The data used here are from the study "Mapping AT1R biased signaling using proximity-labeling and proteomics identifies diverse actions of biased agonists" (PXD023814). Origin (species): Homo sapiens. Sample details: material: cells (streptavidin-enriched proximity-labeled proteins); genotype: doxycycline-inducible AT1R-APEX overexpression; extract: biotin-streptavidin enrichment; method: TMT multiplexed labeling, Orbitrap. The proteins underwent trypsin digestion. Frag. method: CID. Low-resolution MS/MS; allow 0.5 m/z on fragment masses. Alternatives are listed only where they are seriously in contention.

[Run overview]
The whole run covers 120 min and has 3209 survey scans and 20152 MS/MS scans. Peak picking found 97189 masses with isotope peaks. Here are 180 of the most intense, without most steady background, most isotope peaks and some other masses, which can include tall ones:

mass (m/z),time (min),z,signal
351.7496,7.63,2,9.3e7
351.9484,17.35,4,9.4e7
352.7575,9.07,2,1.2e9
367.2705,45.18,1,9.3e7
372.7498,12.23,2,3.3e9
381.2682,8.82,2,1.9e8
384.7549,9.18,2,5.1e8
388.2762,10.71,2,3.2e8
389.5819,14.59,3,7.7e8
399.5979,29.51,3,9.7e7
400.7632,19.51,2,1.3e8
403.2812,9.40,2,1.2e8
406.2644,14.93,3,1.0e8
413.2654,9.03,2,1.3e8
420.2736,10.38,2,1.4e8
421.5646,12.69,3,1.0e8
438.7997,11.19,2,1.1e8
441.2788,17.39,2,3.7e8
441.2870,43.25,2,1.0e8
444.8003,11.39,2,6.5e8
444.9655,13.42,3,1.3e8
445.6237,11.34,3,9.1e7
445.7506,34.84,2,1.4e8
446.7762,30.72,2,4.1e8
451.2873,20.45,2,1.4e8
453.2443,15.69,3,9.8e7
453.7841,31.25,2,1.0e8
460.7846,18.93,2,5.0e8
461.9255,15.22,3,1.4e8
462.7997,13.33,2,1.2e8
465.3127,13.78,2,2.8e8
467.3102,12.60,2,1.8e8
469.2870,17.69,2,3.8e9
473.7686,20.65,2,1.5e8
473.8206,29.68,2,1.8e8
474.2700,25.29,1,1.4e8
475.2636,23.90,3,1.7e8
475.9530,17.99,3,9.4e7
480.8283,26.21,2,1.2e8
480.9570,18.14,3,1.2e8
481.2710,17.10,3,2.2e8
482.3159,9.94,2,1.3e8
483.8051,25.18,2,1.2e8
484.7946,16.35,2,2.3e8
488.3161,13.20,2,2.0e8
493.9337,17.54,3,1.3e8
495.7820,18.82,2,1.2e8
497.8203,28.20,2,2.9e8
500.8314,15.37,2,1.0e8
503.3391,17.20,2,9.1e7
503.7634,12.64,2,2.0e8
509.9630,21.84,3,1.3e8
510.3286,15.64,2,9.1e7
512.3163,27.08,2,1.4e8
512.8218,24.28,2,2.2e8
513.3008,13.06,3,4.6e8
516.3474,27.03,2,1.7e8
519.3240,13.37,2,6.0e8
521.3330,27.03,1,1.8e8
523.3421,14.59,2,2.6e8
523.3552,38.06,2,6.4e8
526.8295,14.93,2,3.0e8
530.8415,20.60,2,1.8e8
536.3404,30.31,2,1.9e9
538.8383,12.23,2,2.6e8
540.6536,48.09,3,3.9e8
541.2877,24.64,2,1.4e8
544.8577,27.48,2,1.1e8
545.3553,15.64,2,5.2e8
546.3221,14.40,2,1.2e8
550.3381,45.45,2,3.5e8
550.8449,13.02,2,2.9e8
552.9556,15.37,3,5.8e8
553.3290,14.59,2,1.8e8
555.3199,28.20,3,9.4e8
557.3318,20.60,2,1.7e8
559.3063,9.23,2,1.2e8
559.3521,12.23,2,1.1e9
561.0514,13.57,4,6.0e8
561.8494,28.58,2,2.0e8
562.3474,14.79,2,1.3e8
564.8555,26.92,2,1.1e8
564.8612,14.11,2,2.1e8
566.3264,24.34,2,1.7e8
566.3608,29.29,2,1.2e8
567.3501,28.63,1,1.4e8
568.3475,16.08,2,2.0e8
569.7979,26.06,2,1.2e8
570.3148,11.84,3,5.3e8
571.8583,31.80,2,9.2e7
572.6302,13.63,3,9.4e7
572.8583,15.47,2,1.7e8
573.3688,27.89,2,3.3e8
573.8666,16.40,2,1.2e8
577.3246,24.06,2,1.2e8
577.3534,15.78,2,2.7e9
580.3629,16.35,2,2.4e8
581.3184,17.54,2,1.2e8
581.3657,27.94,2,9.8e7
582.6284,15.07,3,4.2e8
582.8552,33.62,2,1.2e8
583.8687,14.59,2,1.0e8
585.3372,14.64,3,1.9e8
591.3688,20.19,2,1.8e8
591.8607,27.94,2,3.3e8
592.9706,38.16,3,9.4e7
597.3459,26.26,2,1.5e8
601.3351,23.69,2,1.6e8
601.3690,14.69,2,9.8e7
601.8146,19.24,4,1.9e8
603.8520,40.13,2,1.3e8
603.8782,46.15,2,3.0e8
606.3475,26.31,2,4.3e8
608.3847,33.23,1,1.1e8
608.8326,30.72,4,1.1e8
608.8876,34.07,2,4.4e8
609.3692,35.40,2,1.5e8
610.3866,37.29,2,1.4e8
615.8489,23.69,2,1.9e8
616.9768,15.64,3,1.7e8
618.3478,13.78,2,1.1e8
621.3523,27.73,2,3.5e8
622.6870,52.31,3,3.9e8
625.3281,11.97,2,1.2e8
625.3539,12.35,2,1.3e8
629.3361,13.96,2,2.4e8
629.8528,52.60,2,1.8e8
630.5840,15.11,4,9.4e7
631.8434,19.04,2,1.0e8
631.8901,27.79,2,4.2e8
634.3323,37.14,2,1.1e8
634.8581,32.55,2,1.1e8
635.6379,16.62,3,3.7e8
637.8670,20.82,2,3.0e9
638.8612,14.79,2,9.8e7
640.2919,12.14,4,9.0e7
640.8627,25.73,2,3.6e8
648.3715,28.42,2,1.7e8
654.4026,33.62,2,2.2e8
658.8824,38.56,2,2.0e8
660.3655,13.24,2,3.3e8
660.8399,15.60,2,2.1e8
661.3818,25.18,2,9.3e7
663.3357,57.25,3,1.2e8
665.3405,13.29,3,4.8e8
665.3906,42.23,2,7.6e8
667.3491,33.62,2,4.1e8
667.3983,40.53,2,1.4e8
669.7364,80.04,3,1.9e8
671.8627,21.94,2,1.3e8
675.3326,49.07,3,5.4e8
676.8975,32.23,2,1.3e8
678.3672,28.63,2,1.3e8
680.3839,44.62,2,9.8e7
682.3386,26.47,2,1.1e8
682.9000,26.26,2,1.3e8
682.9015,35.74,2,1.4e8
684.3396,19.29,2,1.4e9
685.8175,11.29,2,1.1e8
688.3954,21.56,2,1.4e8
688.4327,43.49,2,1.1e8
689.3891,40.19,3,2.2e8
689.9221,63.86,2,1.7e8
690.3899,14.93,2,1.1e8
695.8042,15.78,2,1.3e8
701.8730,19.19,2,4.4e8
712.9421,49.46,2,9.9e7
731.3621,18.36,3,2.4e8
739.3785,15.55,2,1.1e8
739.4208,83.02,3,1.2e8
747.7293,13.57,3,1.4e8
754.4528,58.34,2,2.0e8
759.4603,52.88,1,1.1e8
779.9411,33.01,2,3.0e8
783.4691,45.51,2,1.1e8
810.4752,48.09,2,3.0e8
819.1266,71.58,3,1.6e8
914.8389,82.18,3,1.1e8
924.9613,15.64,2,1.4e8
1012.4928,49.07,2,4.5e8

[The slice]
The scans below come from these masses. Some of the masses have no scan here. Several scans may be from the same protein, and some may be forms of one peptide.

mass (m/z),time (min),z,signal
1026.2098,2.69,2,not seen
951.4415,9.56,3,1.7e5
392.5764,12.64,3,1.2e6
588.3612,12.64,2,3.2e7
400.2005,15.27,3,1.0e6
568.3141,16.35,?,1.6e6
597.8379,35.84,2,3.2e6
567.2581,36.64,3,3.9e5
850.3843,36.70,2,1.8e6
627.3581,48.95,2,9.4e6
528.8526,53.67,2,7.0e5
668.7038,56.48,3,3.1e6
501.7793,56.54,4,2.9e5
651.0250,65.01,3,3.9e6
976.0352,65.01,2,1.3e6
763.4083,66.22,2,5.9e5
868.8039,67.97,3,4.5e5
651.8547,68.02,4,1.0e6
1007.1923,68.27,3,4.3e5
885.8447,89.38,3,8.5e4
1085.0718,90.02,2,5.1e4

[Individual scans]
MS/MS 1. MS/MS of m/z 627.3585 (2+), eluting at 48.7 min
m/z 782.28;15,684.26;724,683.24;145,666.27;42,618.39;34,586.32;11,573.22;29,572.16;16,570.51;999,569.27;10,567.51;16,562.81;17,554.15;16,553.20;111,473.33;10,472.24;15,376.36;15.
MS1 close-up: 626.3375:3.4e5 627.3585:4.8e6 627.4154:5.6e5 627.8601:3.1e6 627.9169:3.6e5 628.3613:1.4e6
Peak labels:
mz,ion
570.51,y3
683.24,y4
684.26,b6
553.20,b5-H2O
666.27,b6-H2O
618.39,p-H2O 2+
554.15,b5-H2O 13C
Plausible peptides: {"[Acetyl]-SGPTWLPPK[TMT6plex]": "99%"}
Protein: Thyroid receptor-interacting protein 6 (TRIP6, Q15654)

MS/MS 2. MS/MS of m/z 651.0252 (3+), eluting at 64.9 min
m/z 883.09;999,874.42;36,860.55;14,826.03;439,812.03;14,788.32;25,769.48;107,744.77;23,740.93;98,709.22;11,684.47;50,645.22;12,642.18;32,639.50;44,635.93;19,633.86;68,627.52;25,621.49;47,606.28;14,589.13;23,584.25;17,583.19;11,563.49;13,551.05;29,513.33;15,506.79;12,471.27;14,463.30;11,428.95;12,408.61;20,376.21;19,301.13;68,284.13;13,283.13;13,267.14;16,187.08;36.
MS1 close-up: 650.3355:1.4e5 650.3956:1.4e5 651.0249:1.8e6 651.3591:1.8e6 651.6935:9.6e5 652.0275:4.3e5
Peak labels:
mz,ion
187.08,y2
301.13,y3
788.32,y14 2+
627.52,b8 2+
684.47,b9 2+
740.93,b10 2+
769.48,b11 2+
826.03,b12 2+
883.09,b13 2+
Plausible peptides: {"[TMT6plex]-FQEHLQLQNLGINPA": "99%"}
Protein: Clathrin heavy chain 1 (CLTC, Q00610)

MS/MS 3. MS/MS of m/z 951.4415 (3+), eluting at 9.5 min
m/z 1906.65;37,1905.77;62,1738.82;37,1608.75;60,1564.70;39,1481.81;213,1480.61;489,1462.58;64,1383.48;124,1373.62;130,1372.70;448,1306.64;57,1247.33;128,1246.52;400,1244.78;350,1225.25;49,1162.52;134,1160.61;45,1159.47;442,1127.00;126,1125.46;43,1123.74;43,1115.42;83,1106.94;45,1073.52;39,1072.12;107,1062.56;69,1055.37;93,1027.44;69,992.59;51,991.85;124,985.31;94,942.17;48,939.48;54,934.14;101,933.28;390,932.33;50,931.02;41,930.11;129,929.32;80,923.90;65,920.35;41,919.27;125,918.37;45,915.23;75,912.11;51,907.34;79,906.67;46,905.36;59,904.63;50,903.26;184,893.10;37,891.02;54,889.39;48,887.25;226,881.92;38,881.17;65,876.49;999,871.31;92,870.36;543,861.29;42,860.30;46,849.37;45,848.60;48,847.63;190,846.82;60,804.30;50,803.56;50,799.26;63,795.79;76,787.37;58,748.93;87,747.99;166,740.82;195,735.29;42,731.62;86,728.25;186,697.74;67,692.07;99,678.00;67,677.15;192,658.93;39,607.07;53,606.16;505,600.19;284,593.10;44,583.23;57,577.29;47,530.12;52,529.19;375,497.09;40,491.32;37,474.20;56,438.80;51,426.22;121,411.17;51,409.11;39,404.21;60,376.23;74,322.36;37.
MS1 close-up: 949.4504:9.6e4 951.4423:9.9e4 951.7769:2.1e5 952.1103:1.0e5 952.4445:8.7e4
Peak labels:
mz,ion
529.19,y4
600.19,y5
728.25,y6
799.26,y7
870.36,y8
985.31,y9
1159.47,y11
1246.52,y12
1383.48,y13
692.07,y13 2+
1480.61,y14
740.82,y14 2+
1608.75,y15
1905.77,y18
404.21,b2
491.32,b3
606.16,b4
677.15,b5
876.49,b7
1372.70,b12
735.29,b13 2+
847.63,b15 2+
891.02,b16 2+
991.85,b18 2+
1127.00,b21 2+
1162.52,b22 2+
583.23,y5-NH3
1055.37,y10-NH3
1462.58,y14-H2O
929.32,b8-H2O
376.23,a2
530.12,y4 13C
607.07,b4 13C
678.00,b5 13C
871.31,y8 13C
1160.61,y11 13C
1247.33,y12 13C
1373.62,b12 13C
1906.65,y18 13C
Plausible peptides: {"[TMT6plex]-SSSDAAQAPAEQPHSSSDAAQAPC[Carbamidomethyl]PR": "99%"}
Protein: DNA-3-methyladenine glycosylase (MPG, P29372)

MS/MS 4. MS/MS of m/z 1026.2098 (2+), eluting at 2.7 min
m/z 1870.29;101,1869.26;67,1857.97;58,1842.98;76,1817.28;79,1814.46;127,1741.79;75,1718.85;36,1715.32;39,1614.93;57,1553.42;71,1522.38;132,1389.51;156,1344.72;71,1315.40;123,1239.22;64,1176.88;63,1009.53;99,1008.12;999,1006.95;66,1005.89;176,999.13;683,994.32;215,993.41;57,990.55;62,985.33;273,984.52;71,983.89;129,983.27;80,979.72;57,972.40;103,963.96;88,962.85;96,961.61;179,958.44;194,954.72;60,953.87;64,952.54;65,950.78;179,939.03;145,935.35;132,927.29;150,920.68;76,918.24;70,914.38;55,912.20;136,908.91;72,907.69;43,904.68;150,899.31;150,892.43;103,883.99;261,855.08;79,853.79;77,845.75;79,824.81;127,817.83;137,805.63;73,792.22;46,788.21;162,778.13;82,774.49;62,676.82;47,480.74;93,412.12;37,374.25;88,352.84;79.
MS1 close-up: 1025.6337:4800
Peak labels: -
Plausible peptides: no peptide assigned

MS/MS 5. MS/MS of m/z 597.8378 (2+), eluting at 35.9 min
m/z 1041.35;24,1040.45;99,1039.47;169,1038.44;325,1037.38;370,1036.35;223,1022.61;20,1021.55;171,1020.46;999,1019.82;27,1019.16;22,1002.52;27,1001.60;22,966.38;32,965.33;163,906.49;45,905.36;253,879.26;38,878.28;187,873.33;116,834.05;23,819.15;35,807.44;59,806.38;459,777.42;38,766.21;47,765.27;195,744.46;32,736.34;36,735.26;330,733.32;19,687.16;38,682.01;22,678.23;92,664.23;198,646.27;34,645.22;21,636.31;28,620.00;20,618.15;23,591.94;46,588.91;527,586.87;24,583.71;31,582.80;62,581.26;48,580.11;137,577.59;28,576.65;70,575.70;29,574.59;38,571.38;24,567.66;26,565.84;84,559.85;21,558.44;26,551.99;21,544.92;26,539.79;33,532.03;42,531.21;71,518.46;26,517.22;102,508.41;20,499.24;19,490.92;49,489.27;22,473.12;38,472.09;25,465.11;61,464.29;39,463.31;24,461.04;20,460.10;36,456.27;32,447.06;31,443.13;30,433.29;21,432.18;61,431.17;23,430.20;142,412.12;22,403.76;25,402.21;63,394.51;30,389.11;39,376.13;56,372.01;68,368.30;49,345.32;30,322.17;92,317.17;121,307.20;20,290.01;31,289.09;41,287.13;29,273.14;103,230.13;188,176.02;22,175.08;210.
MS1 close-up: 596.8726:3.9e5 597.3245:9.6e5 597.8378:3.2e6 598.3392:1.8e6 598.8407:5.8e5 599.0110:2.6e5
Peak labels:
mz,ion
175.08,y1
290.01,y2
389.11,y3
460.10,y4
531.21,y5
678.23,y6
765.27,y7
878.28,y8
317.17,b1
430.20,b2
517.22,b3
664.23,b4
735.26,b5
806.38,b6
905.36,b7
1020.46,b8
443.13,y4-NH3
412.12,b2-H2O
499.24,b3-H2O
646.27,b4-H2O
1002.52,b8-H2O
289.09,a1
402.21,a2
489.27,a3
636.31,a4
588.91,p-H2O 2+
431.17,b2 13C
736.34,b5 13C
766.21,y7 13C
807.44,b6 13C
879.26,y8 13C
906.49,b7 13C
1021.55,b8 13C
Plausible peptides: {"[TMT6plex]-SLSFAAVDR": "99%"}
Protein: Inactive tyrosine-protein kinase 7 (PTK7, Q13308)

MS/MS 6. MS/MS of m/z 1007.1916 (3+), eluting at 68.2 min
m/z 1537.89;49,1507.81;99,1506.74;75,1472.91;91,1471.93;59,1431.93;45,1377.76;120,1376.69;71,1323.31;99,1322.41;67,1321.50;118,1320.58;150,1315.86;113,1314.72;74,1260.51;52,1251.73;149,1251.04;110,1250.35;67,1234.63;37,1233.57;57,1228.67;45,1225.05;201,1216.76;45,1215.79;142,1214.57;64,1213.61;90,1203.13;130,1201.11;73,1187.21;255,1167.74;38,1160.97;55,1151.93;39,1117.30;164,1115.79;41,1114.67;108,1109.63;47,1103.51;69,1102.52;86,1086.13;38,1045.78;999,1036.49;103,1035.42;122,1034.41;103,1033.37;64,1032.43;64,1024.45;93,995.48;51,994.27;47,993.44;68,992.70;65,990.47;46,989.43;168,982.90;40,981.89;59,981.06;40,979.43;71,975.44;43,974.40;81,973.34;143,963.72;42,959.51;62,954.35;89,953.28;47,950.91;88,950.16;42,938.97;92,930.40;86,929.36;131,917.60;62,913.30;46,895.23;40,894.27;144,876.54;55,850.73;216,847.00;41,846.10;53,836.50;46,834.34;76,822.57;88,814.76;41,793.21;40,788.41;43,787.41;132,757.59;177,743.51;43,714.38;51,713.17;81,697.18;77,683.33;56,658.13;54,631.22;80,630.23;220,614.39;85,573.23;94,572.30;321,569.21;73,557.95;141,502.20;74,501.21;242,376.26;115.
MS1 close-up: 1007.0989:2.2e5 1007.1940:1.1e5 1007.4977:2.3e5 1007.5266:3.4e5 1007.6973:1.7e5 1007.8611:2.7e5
Peak labels:
mz,ion
376.26,y1
572.30,y3
787.41,y5
973.34,y7
1102.52,y8
1233.57,y9
1320.58,y10
1506.74,y11
822.57,y12 2+
989.43,y15 2+
1045.78,y16 2+
501.21,b3
614.39,b4
929.36,b7
1114.67,b9
1213.61,b10
1376.69,b11
757.59,b12 2+
850.73,b13 2+
894.27,b14 2+
959.51,b15 2+
1024.45,b16 2+
1117.30,b18 2+
1225.05,b20 2+
683.33,y4-NH3
1251.04,y20-H2O 2+
950.91,b15-NH3 2+ or b15-H2O 2+
502.20,b3 13C
573.23,y3 13C
788.41,y5 13C
930.40,b7 13C
974.40,y7 13C
1115.79,b9 13C
1214.57,b10 13C
1234.63,y9 13C
1321.50,y10 13C
Plausible peptides: {"[TMT6plex]-TVALVTDNAVYHWSMEGESQPVK[TMT6plex]": "99%"}
Protein: Clathrin heavy chain 1 (CLTC, Q00610)

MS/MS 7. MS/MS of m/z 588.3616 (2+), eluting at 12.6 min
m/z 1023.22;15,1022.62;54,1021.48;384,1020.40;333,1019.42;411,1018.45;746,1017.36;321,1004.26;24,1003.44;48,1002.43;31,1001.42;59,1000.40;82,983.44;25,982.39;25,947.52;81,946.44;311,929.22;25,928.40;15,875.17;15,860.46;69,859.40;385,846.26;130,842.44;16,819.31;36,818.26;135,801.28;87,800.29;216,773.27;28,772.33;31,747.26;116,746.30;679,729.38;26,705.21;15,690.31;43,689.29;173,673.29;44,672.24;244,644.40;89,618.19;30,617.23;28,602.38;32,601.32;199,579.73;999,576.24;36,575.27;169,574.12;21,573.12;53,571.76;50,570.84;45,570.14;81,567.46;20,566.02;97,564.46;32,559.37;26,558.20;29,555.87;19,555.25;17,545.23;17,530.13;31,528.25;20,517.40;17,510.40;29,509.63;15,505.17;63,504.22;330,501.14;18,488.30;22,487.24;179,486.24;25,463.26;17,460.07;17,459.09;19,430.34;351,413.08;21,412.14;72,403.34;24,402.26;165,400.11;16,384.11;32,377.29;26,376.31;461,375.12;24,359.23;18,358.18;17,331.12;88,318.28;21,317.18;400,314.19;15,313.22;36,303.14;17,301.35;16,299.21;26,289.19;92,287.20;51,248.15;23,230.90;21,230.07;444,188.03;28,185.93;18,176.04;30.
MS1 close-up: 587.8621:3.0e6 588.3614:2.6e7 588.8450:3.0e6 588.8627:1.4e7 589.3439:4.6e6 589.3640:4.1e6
Peak labels:
mz,ion
376.31,y1
504.22,y2
575.27,y3
689.29,y4
746.30,y5
859.40,y6
317.18,b1
487.24,b3
601.32,b4
672.24,b5
800.29,b6
486.24,y2-H2O
558.20,y3-NH3
729.38,y5-NH3
412.14,b2-H2O
289.19,a1
402.26,a2
772.33,a6
430.34,y6 2+ or b2
579.73,p-H2O 2+
377.29,y1 13C
413.08,b2-H2O 13C
488.30,b3 13C
505.17,y2 13C
576.24,y3 13C
602.38,b4 13C
673.29,b5 13C
690.31,y4 13C
747.26,y5 13C
801.28,b6 13C
860.46,y6 13C
Plausible peptides: {"[TMT6plex]-SIGNAQK[TMT6plex]": "99%"}
Protein: PDZ and LIM domain protein 1 (PDLIM1, O00151)

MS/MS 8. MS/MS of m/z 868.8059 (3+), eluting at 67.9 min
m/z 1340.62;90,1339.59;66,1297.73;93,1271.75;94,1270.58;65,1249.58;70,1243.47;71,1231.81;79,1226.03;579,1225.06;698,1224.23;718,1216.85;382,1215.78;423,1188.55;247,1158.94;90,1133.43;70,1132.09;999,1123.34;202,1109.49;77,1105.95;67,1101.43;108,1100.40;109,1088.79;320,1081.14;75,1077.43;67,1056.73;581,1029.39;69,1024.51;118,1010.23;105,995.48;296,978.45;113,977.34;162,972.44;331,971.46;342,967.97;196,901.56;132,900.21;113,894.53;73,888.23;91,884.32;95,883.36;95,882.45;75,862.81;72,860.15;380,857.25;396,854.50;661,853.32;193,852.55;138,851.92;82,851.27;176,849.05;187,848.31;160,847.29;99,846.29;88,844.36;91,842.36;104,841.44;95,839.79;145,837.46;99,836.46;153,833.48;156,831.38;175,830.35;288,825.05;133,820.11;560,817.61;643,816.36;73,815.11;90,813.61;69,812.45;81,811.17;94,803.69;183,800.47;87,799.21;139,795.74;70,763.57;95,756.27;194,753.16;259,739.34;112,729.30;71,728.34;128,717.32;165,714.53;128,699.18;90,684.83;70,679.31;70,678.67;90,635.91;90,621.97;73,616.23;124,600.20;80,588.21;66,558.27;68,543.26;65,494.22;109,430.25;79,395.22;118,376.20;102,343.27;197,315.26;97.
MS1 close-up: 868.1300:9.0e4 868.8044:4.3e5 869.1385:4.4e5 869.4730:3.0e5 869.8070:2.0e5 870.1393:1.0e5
Peak labels:
mz,ion
558.27,y5
728.34,y7
799.21,y8
971.46,y10
678.67,y13 2+
714.53,y14 2+
888.23,y17 2+
343.27,b1
430.25,b2
616.23,b4
717.32,b5
830.35,b6
977.34,b7
817.61,b13 2+
853.32,b14 2+
1158.94,b21 2+
1215.78,b22 2+
882.45,y9-H2O
1339.59,y13-NH3
812.45,b6-H2O
894.53,b15-H2O 2+
315.26,a1
862.81,p-H2O 3+
729.30,y7 13C
831.38,b6 13C
978.45,b7 13C
Plausible peptides: {"[TMT6plex]-ISGETIFVTAPHEATAGIIGVNR and a sodium ion in place of a proton (+21.982 Da), position not fixed by the fragments": "90%"}
Protein: Clathrin heavy chain 1 (CLTC, Q00610)

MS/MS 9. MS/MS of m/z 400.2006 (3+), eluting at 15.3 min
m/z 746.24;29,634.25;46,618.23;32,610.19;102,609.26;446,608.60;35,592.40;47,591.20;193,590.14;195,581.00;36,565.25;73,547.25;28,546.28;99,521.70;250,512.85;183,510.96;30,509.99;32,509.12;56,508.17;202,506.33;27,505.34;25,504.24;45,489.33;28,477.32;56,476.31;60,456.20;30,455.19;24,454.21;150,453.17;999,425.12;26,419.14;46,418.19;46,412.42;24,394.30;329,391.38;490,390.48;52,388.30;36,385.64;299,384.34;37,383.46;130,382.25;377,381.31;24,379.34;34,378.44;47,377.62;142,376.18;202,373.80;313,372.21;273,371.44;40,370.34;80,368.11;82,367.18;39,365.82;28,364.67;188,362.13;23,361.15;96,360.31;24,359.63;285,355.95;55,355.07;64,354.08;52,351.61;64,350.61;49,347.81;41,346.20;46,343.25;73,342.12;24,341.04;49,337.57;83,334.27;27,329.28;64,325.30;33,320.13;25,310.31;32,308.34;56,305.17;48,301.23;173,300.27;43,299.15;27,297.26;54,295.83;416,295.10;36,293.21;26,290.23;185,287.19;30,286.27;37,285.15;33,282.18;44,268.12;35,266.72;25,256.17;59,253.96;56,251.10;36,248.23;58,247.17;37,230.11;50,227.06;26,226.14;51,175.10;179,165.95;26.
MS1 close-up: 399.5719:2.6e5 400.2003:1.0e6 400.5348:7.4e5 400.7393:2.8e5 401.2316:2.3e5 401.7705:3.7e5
Peak labels:
mz,ion
175.10,y1
290.23,y2
453.17,y3
590.14,y4
295.83,y4 2+
361.15,b1
508.17,b2
609.26,b3
746.24,b4
373.80,b4 2+
512.85,b6 2+
364.67,b4-H2O 2+
394.30,p-H2O 3+
362.13,b1 13C
454.21,y3 13C
509.12,b2 13C
610.19,b3 13C
Plausible peptides: {"[TMT6plex]-MFTHYDR": "98%"}
Protein: Clathrin heavy chain 1 (CLTC, Q00610) (or a close relative)

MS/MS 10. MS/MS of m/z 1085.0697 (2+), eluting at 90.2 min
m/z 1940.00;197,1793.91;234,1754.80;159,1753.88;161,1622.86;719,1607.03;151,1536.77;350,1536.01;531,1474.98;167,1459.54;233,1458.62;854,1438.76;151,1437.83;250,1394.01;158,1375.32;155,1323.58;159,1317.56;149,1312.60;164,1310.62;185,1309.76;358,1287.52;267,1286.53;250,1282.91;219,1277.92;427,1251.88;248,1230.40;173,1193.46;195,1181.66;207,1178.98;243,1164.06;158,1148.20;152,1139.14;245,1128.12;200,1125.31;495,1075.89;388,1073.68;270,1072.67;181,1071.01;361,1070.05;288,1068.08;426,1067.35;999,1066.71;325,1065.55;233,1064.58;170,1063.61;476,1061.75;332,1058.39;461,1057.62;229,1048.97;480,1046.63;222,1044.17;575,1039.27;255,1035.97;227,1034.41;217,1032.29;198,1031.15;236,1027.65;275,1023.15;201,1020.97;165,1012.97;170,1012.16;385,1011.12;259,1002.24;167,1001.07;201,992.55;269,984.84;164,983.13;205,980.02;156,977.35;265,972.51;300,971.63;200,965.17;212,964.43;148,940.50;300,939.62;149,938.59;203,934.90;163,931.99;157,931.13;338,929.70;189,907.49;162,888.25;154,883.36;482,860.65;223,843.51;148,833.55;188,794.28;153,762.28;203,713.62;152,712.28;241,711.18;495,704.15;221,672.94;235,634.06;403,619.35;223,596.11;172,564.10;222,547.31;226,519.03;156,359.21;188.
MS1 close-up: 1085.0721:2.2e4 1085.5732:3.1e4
Peak labels:
mz,ion
564.10,y3
711.18,y4
883.36,y6
1012.16,y7
1125.31,y8
1309.76,y10
1622.86,y13
1753.88,y14
634.06,b3
931.13,b6
1044.17,b7
1286.53,b9
1458.62,b11
519.03,a2
1075.89,p-H2O 2+
712.28,y4 13C
931.99,b6 13C
1012.97,y7 13C
1310.62,y10 13C
1459.54,b11 13C
1754.80,y14 13C
Plausible peptides: {"[TMT6plex]-WMSPEAILEGDFSTK[TMT6plex]": "99%"}
Protein: Inactive tyrosine-protein kinase 7 (PTK7, Q13308)

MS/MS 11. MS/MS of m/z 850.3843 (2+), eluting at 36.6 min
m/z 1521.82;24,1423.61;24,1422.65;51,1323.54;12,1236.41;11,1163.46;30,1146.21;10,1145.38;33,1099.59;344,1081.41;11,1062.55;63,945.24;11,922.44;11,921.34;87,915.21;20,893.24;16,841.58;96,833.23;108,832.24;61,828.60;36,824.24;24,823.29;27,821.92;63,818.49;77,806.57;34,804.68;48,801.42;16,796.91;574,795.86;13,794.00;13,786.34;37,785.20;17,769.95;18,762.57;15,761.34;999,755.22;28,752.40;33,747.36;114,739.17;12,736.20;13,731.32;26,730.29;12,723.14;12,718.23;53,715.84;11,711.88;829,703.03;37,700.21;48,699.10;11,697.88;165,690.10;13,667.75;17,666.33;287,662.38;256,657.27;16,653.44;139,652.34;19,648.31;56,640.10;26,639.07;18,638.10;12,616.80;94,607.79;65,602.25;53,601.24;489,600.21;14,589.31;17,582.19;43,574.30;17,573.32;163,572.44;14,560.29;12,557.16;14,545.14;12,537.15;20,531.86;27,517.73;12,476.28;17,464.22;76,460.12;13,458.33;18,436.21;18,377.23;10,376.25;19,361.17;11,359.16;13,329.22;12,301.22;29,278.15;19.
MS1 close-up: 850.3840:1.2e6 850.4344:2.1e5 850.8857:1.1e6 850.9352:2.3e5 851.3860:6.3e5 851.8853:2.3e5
Peak labels:
mz,ion
537.15,y4
1099.59,y9
700.21,y11 2+
301.22,b1
464.22,b2
601.24,b3
755.22,b5
1062.55,b7
531.86,b7 2+
1163.46,b8
662.38,b9 2+
1422.65,b10
711.88,b10 2+
1521.82,b11
761.34,b11 2+
1145.38,b8-H2O
653.44,b9-H2O 2+
573.32,a3
841.58,p-H2O 2+
602.25,b3 13C
1146.21,b8-H2O 13C
1423.61,b10 13C
Plausible peptides: {"[TMT6plex]-AYHPGC[Carbamidomethyl]FTC[Carbamidomethyl]VVC[Carbamidomethyl]": "99%"}
Protein: Thyroid receptor-interacting protein 6 (TRIP6, Q15654)

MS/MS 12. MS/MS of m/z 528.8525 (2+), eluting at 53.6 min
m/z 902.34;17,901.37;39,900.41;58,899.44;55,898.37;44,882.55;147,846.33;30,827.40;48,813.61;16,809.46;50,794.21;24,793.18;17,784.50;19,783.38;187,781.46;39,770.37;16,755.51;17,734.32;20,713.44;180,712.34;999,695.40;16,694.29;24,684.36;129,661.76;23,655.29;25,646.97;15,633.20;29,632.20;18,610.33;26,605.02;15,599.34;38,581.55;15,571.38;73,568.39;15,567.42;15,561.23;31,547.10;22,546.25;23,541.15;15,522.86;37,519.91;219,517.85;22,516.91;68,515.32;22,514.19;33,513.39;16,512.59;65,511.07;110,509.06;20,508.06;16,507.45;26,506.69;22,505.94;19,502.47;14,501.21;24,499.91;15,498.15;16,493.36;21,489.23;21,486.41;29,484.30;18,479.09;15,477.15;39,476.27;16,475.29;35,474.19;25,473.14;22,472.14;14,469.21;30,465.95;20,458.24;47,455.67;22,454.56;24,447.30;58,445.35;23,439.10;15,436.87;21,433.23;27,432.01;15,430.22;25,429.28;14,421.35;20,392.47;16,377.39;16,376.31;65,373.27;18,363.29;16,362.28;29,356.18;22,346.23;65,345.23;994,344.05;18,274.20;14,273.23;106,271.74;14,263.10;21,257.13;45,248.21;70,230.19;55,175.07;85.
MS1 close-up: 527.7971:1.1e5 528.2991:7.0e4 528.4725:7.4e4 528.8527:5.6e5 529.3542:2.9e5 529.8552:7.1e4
Peak labels:
mz,ion
175.07,y1
486.41,y4
599.34,y5
712.34,y6
345.23,b1
458.24,b2
571.38,b3
684.36,b4
783.38,b5
882.55,b6
257.13,y2-NH3
356.18,y3-NH3
430.22,a2
519.91,p-H2O 2+
713.44,y6 13C
784.50,b5 13C
Plausible peptides: {"[TMT6plex]-N[Deamidated]LILVVR": "99%"}
Protein: Clathrin heavy chain 1 (CLTC, Q00610)

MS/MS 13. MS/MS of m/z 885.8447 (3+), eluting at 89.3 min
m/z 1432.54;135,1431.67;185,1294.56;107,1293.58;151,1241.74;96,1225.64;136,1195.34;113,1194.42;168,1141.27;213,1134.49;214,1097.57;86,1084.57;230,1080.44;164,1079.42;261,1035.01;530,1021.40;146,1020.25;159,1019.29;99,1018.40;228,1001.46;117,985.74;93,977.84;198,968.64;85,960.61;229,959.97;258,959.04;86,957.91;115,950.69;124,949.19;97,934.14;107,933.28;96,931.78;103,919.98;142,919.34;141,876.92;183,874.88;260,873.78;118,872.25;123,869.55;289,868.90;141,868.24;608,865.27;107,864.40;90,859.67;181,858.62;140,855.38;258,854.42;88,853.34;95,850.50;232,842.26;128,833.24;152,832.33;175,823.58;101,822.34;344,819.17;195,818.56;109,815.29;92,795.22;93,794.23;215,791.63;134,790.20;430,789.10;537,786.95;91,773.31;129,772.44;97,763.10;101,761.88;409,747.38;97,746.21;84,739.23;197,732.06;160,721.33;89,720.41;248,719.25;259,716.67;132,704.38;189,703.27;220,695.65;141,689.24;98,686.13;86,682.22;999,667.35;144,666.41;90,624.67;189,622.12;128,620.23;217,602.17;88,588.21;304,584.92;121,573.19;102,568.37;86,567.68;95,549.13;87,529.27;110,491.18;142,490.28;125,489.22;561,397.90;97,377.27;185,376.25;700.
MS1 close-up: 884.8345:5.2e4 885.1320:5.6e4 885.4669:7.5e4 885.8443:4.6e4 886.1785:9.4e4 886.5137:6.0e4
Peak labels:
mz,ion
376.25,y1
489.22,y2
588.21,y3
703.27,y4
832.33,y5
919.34,y6
1079.42,y7
1194.42,y8
1293.58,y9
761.88,y11 2+
874.88,y14 2+
1134.49,b9
682.22,b11 2+
789.10,b13 2+
868.90,b14 2+
1035.01,b17 2+
377.27,y1 13C
490.28,y2 13C
1080.44,y7 13C
1195.34,y8 13C
1294.56,y9 13C
Plausible peptides: {"[TMT6plex]-RLPVVIGGLLDVDC[Carbamidomethyl]SEDVIK[TMT6plex]": "99%"}
Protein: Clathrin heavy chain 1 (CLTC, Q00610)

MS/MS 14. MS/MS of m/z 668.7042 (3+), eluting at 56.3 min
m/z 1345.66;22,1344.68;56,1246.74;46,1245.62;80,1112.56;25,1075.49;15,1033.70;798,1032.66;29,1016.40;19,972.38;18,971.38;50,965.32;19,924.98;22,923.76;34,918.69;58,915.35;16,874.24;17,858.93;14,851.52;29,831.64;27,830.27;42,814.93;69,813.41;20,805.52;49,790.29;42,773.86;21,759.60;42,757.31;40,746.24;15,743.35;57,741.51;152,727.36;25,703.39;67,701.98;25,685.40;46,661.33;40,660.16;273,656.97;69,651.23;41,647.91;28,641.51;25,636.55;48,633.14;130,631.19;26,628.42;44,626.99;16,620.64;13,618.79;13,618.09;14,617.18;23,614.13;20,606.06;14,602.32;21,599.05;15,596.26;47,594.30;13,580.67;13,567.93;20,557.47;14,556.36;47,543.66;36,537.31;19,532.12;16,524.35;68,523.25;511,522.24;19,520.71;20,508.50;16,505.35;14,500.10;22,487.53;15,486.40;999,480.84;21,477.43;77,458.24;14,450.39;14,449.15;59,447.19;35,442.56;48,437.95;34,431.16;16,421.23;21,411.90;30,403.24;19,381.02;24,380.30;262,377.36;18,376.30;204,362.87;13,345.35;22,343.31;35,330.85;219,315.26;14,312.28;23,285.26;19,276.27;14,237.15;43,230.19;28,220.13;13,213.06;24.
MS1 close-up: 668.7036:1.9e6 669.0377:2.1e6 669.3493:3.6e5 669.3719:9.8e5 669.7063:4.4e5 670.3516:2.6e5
Peak labels:
mz,ion
376.30,y1
523.25,y2
660.16,y3
330.85,y3 2+
759.60,y4
380.30,y4 2+
486.40,y6 2+
831.64,y12 2+
343.31,b1
556.36,b3
703.39,b4
918.69,b6
1033.70,b7
1245.62,b9
1344.68,b10
814.93,b12 2+
685.40,b4-H2O
741.51,b11 2+ or y4-H2O
377.36,y1 13C
524.35,y2 13C
557.47,b3 13C
661.33,y3 13C
1246.74,b9 13C
1345.66,b10 13C
Plausible peptides: {"[TMT6plex]-IVNFSQDPDVHFK[TMT6plex]": "99%"}
Protein: Clathrin heavy chain 1 (CLTC, Q00610)

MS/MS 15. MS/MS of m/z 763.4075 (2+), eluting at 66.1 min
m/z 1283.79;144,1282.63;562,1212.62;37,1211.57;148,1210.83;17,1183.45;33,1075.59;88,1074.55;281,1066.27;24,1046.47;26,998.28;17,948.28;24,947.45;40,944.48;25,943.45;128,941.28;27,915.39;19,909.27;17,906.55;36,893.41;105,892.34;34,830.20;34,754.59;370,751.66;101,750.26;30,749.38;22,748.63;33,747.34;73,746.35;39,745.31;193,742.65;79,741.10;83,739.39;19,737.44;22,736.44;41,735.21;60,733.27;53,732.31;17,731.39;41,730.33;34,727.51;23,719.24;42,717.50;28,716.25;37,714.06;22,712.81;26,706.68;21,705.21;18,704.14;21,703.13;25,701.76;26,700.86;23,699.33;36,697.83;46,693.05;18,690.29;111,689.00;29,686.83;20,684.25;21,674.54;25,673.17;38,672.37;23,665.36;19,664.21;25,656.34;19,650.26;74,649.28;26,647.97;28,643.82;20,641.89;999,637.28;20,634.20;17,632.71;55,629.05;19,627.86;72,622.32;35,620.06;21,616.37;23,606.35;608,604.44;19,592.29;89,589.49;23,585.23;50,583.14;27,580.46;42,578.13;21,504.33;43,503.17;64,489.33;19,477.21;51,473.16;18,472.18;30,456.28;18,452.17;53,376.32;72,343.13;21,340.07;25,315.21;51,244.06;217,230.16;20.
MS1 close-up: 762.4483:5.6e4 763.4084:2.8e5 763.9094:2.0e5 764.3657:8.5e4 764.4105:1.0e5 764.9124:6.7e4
Peak labels:
mz,ion
244.06,y2
452.17,y4
941.28,y8
1183.45,y10
592.29,y10 2+
343.13,b1
456.28,b2
585.23,b3
943.45,b6
1074.55,b7
1211.57,b8
606.35,b8 2+
1282.63,b9
641.89,b9 2+
690.29,b10 2+
754.59,p-H2O 2+
944.48,b6 13C
1075.59,b7 13C
1212.62,b8 13C
1283.79,b9 13C
Plausible peptides: {"[TMT6plex]-LLEMNLMHAPQ": "99%"}
Protein: Clathrin heavy chain 1 (CLTC, Q00610)

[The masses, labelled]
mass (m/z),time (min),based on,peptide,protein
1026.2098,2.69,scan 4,unknown,-
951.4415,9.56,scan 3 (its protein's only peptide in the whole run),[TMT6plex]-SSSDAAQAPAEQPHSSSDAAQAPC[Carbamidomethyl]PR,MPG (rests on one peptide)
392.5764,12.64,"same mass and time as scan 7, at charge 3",[TMT6plex]-SIGNAQK[TMT6plex],PDLIM1
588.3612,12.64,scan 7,[TMT6plex]-SIGNAQK[TMT6plex],PDLIM1
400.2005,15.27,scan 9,[TMT6plex]-MFTHYDR,CLTC (or a close relative)
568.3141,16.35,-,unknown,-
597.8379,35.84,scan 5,[TMT6plex]-SLSFAAVDR,PTK7
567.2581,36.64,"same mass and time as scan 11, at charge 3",[TMT6plex]-AYHPGC[Carbamidomethyl]FTC[Carbamidomethyl]VVC[Carbamidomethyl],TRIP6
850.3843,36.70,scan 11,[TMT6plex]-AYHPGC[Carbamidomethyl]FTC[Carbamidomethyl]VVC[Carbamidomethyl],TRIP6
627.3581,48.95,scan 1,[Acetyl]-SGPTWLPPK[TMT6plex],TRIP6
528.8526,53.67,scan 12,[TMT6plex]-N[Deamidated]LILVVR,CLTC
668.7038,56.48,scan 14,[TMT6plex]-IVNFSQDPDVHFK[TMT6plex],CLTC
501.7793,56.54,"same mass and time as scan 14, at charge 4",[TMT6plex]-IVNFSQDPDVHFK[TMT6plex],CLTC
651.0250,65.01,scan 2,[TMT6plex]-FQEHLQLQNLGINPA,CLTC
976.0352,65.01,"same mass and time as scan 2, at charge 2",[TMT6plex]-FQEHLQLQNLGINPA,CLTC
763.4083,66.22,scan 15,[TMT6plex]-LLEMNLMHAPQ,CLTC
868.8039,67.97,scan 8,[TMT6plex]-ISGETIFVTAPHEATAGIIGVNR with a sodium ion in place of a proton (+21.982 Da) (unlocalised),CLTC
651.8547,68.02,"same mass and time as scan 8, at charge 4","[TMT6plex]-ISGETIFVTAPHEATAGIIGVNR plus a sodium ion in place of a proton (+21.982 Da), site not determined",CLTC
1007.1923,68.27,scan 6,[TMT6plex]-TVALVTDNAVYHWSMEGESQPVK[TMT6plex],CLTC
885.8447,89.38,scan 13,[TMT6plex]-RLPVVIGGLLDVDC[Carbamidomethyl]SEDVIK[TMT6plex],CLTC
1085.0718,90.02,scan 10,[TMT6plex]-WMSPEAILEGDFSTK[TMT6plex],PTK7

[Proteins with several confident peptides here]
- Scans 1 and 11: 2 peptides of Thyroid receptor-interacting protein 6 (TRIP6, Q15654). These scans cover residues 2-10 and 357-368 of its 476 residues.
- Scans 2, 6, 8, 9, 12, 13, 14 and 15: 8 peptides of Clathrin heavy chain 1 (CLTC, Q00610). These scans cover residues 9-23, 118-140, 298-320, 584-594, 604-610, 718-730 and 811-837 of its 1675 residues. 1 of the peptides could also come from a close relative.
- Scans 5 and 10: 2 peptides of Inactive tyrosine-protein kinase 7 (PTK7, Q13308). These scans cover residues 84-92 and 972-986 of its 1070 residues.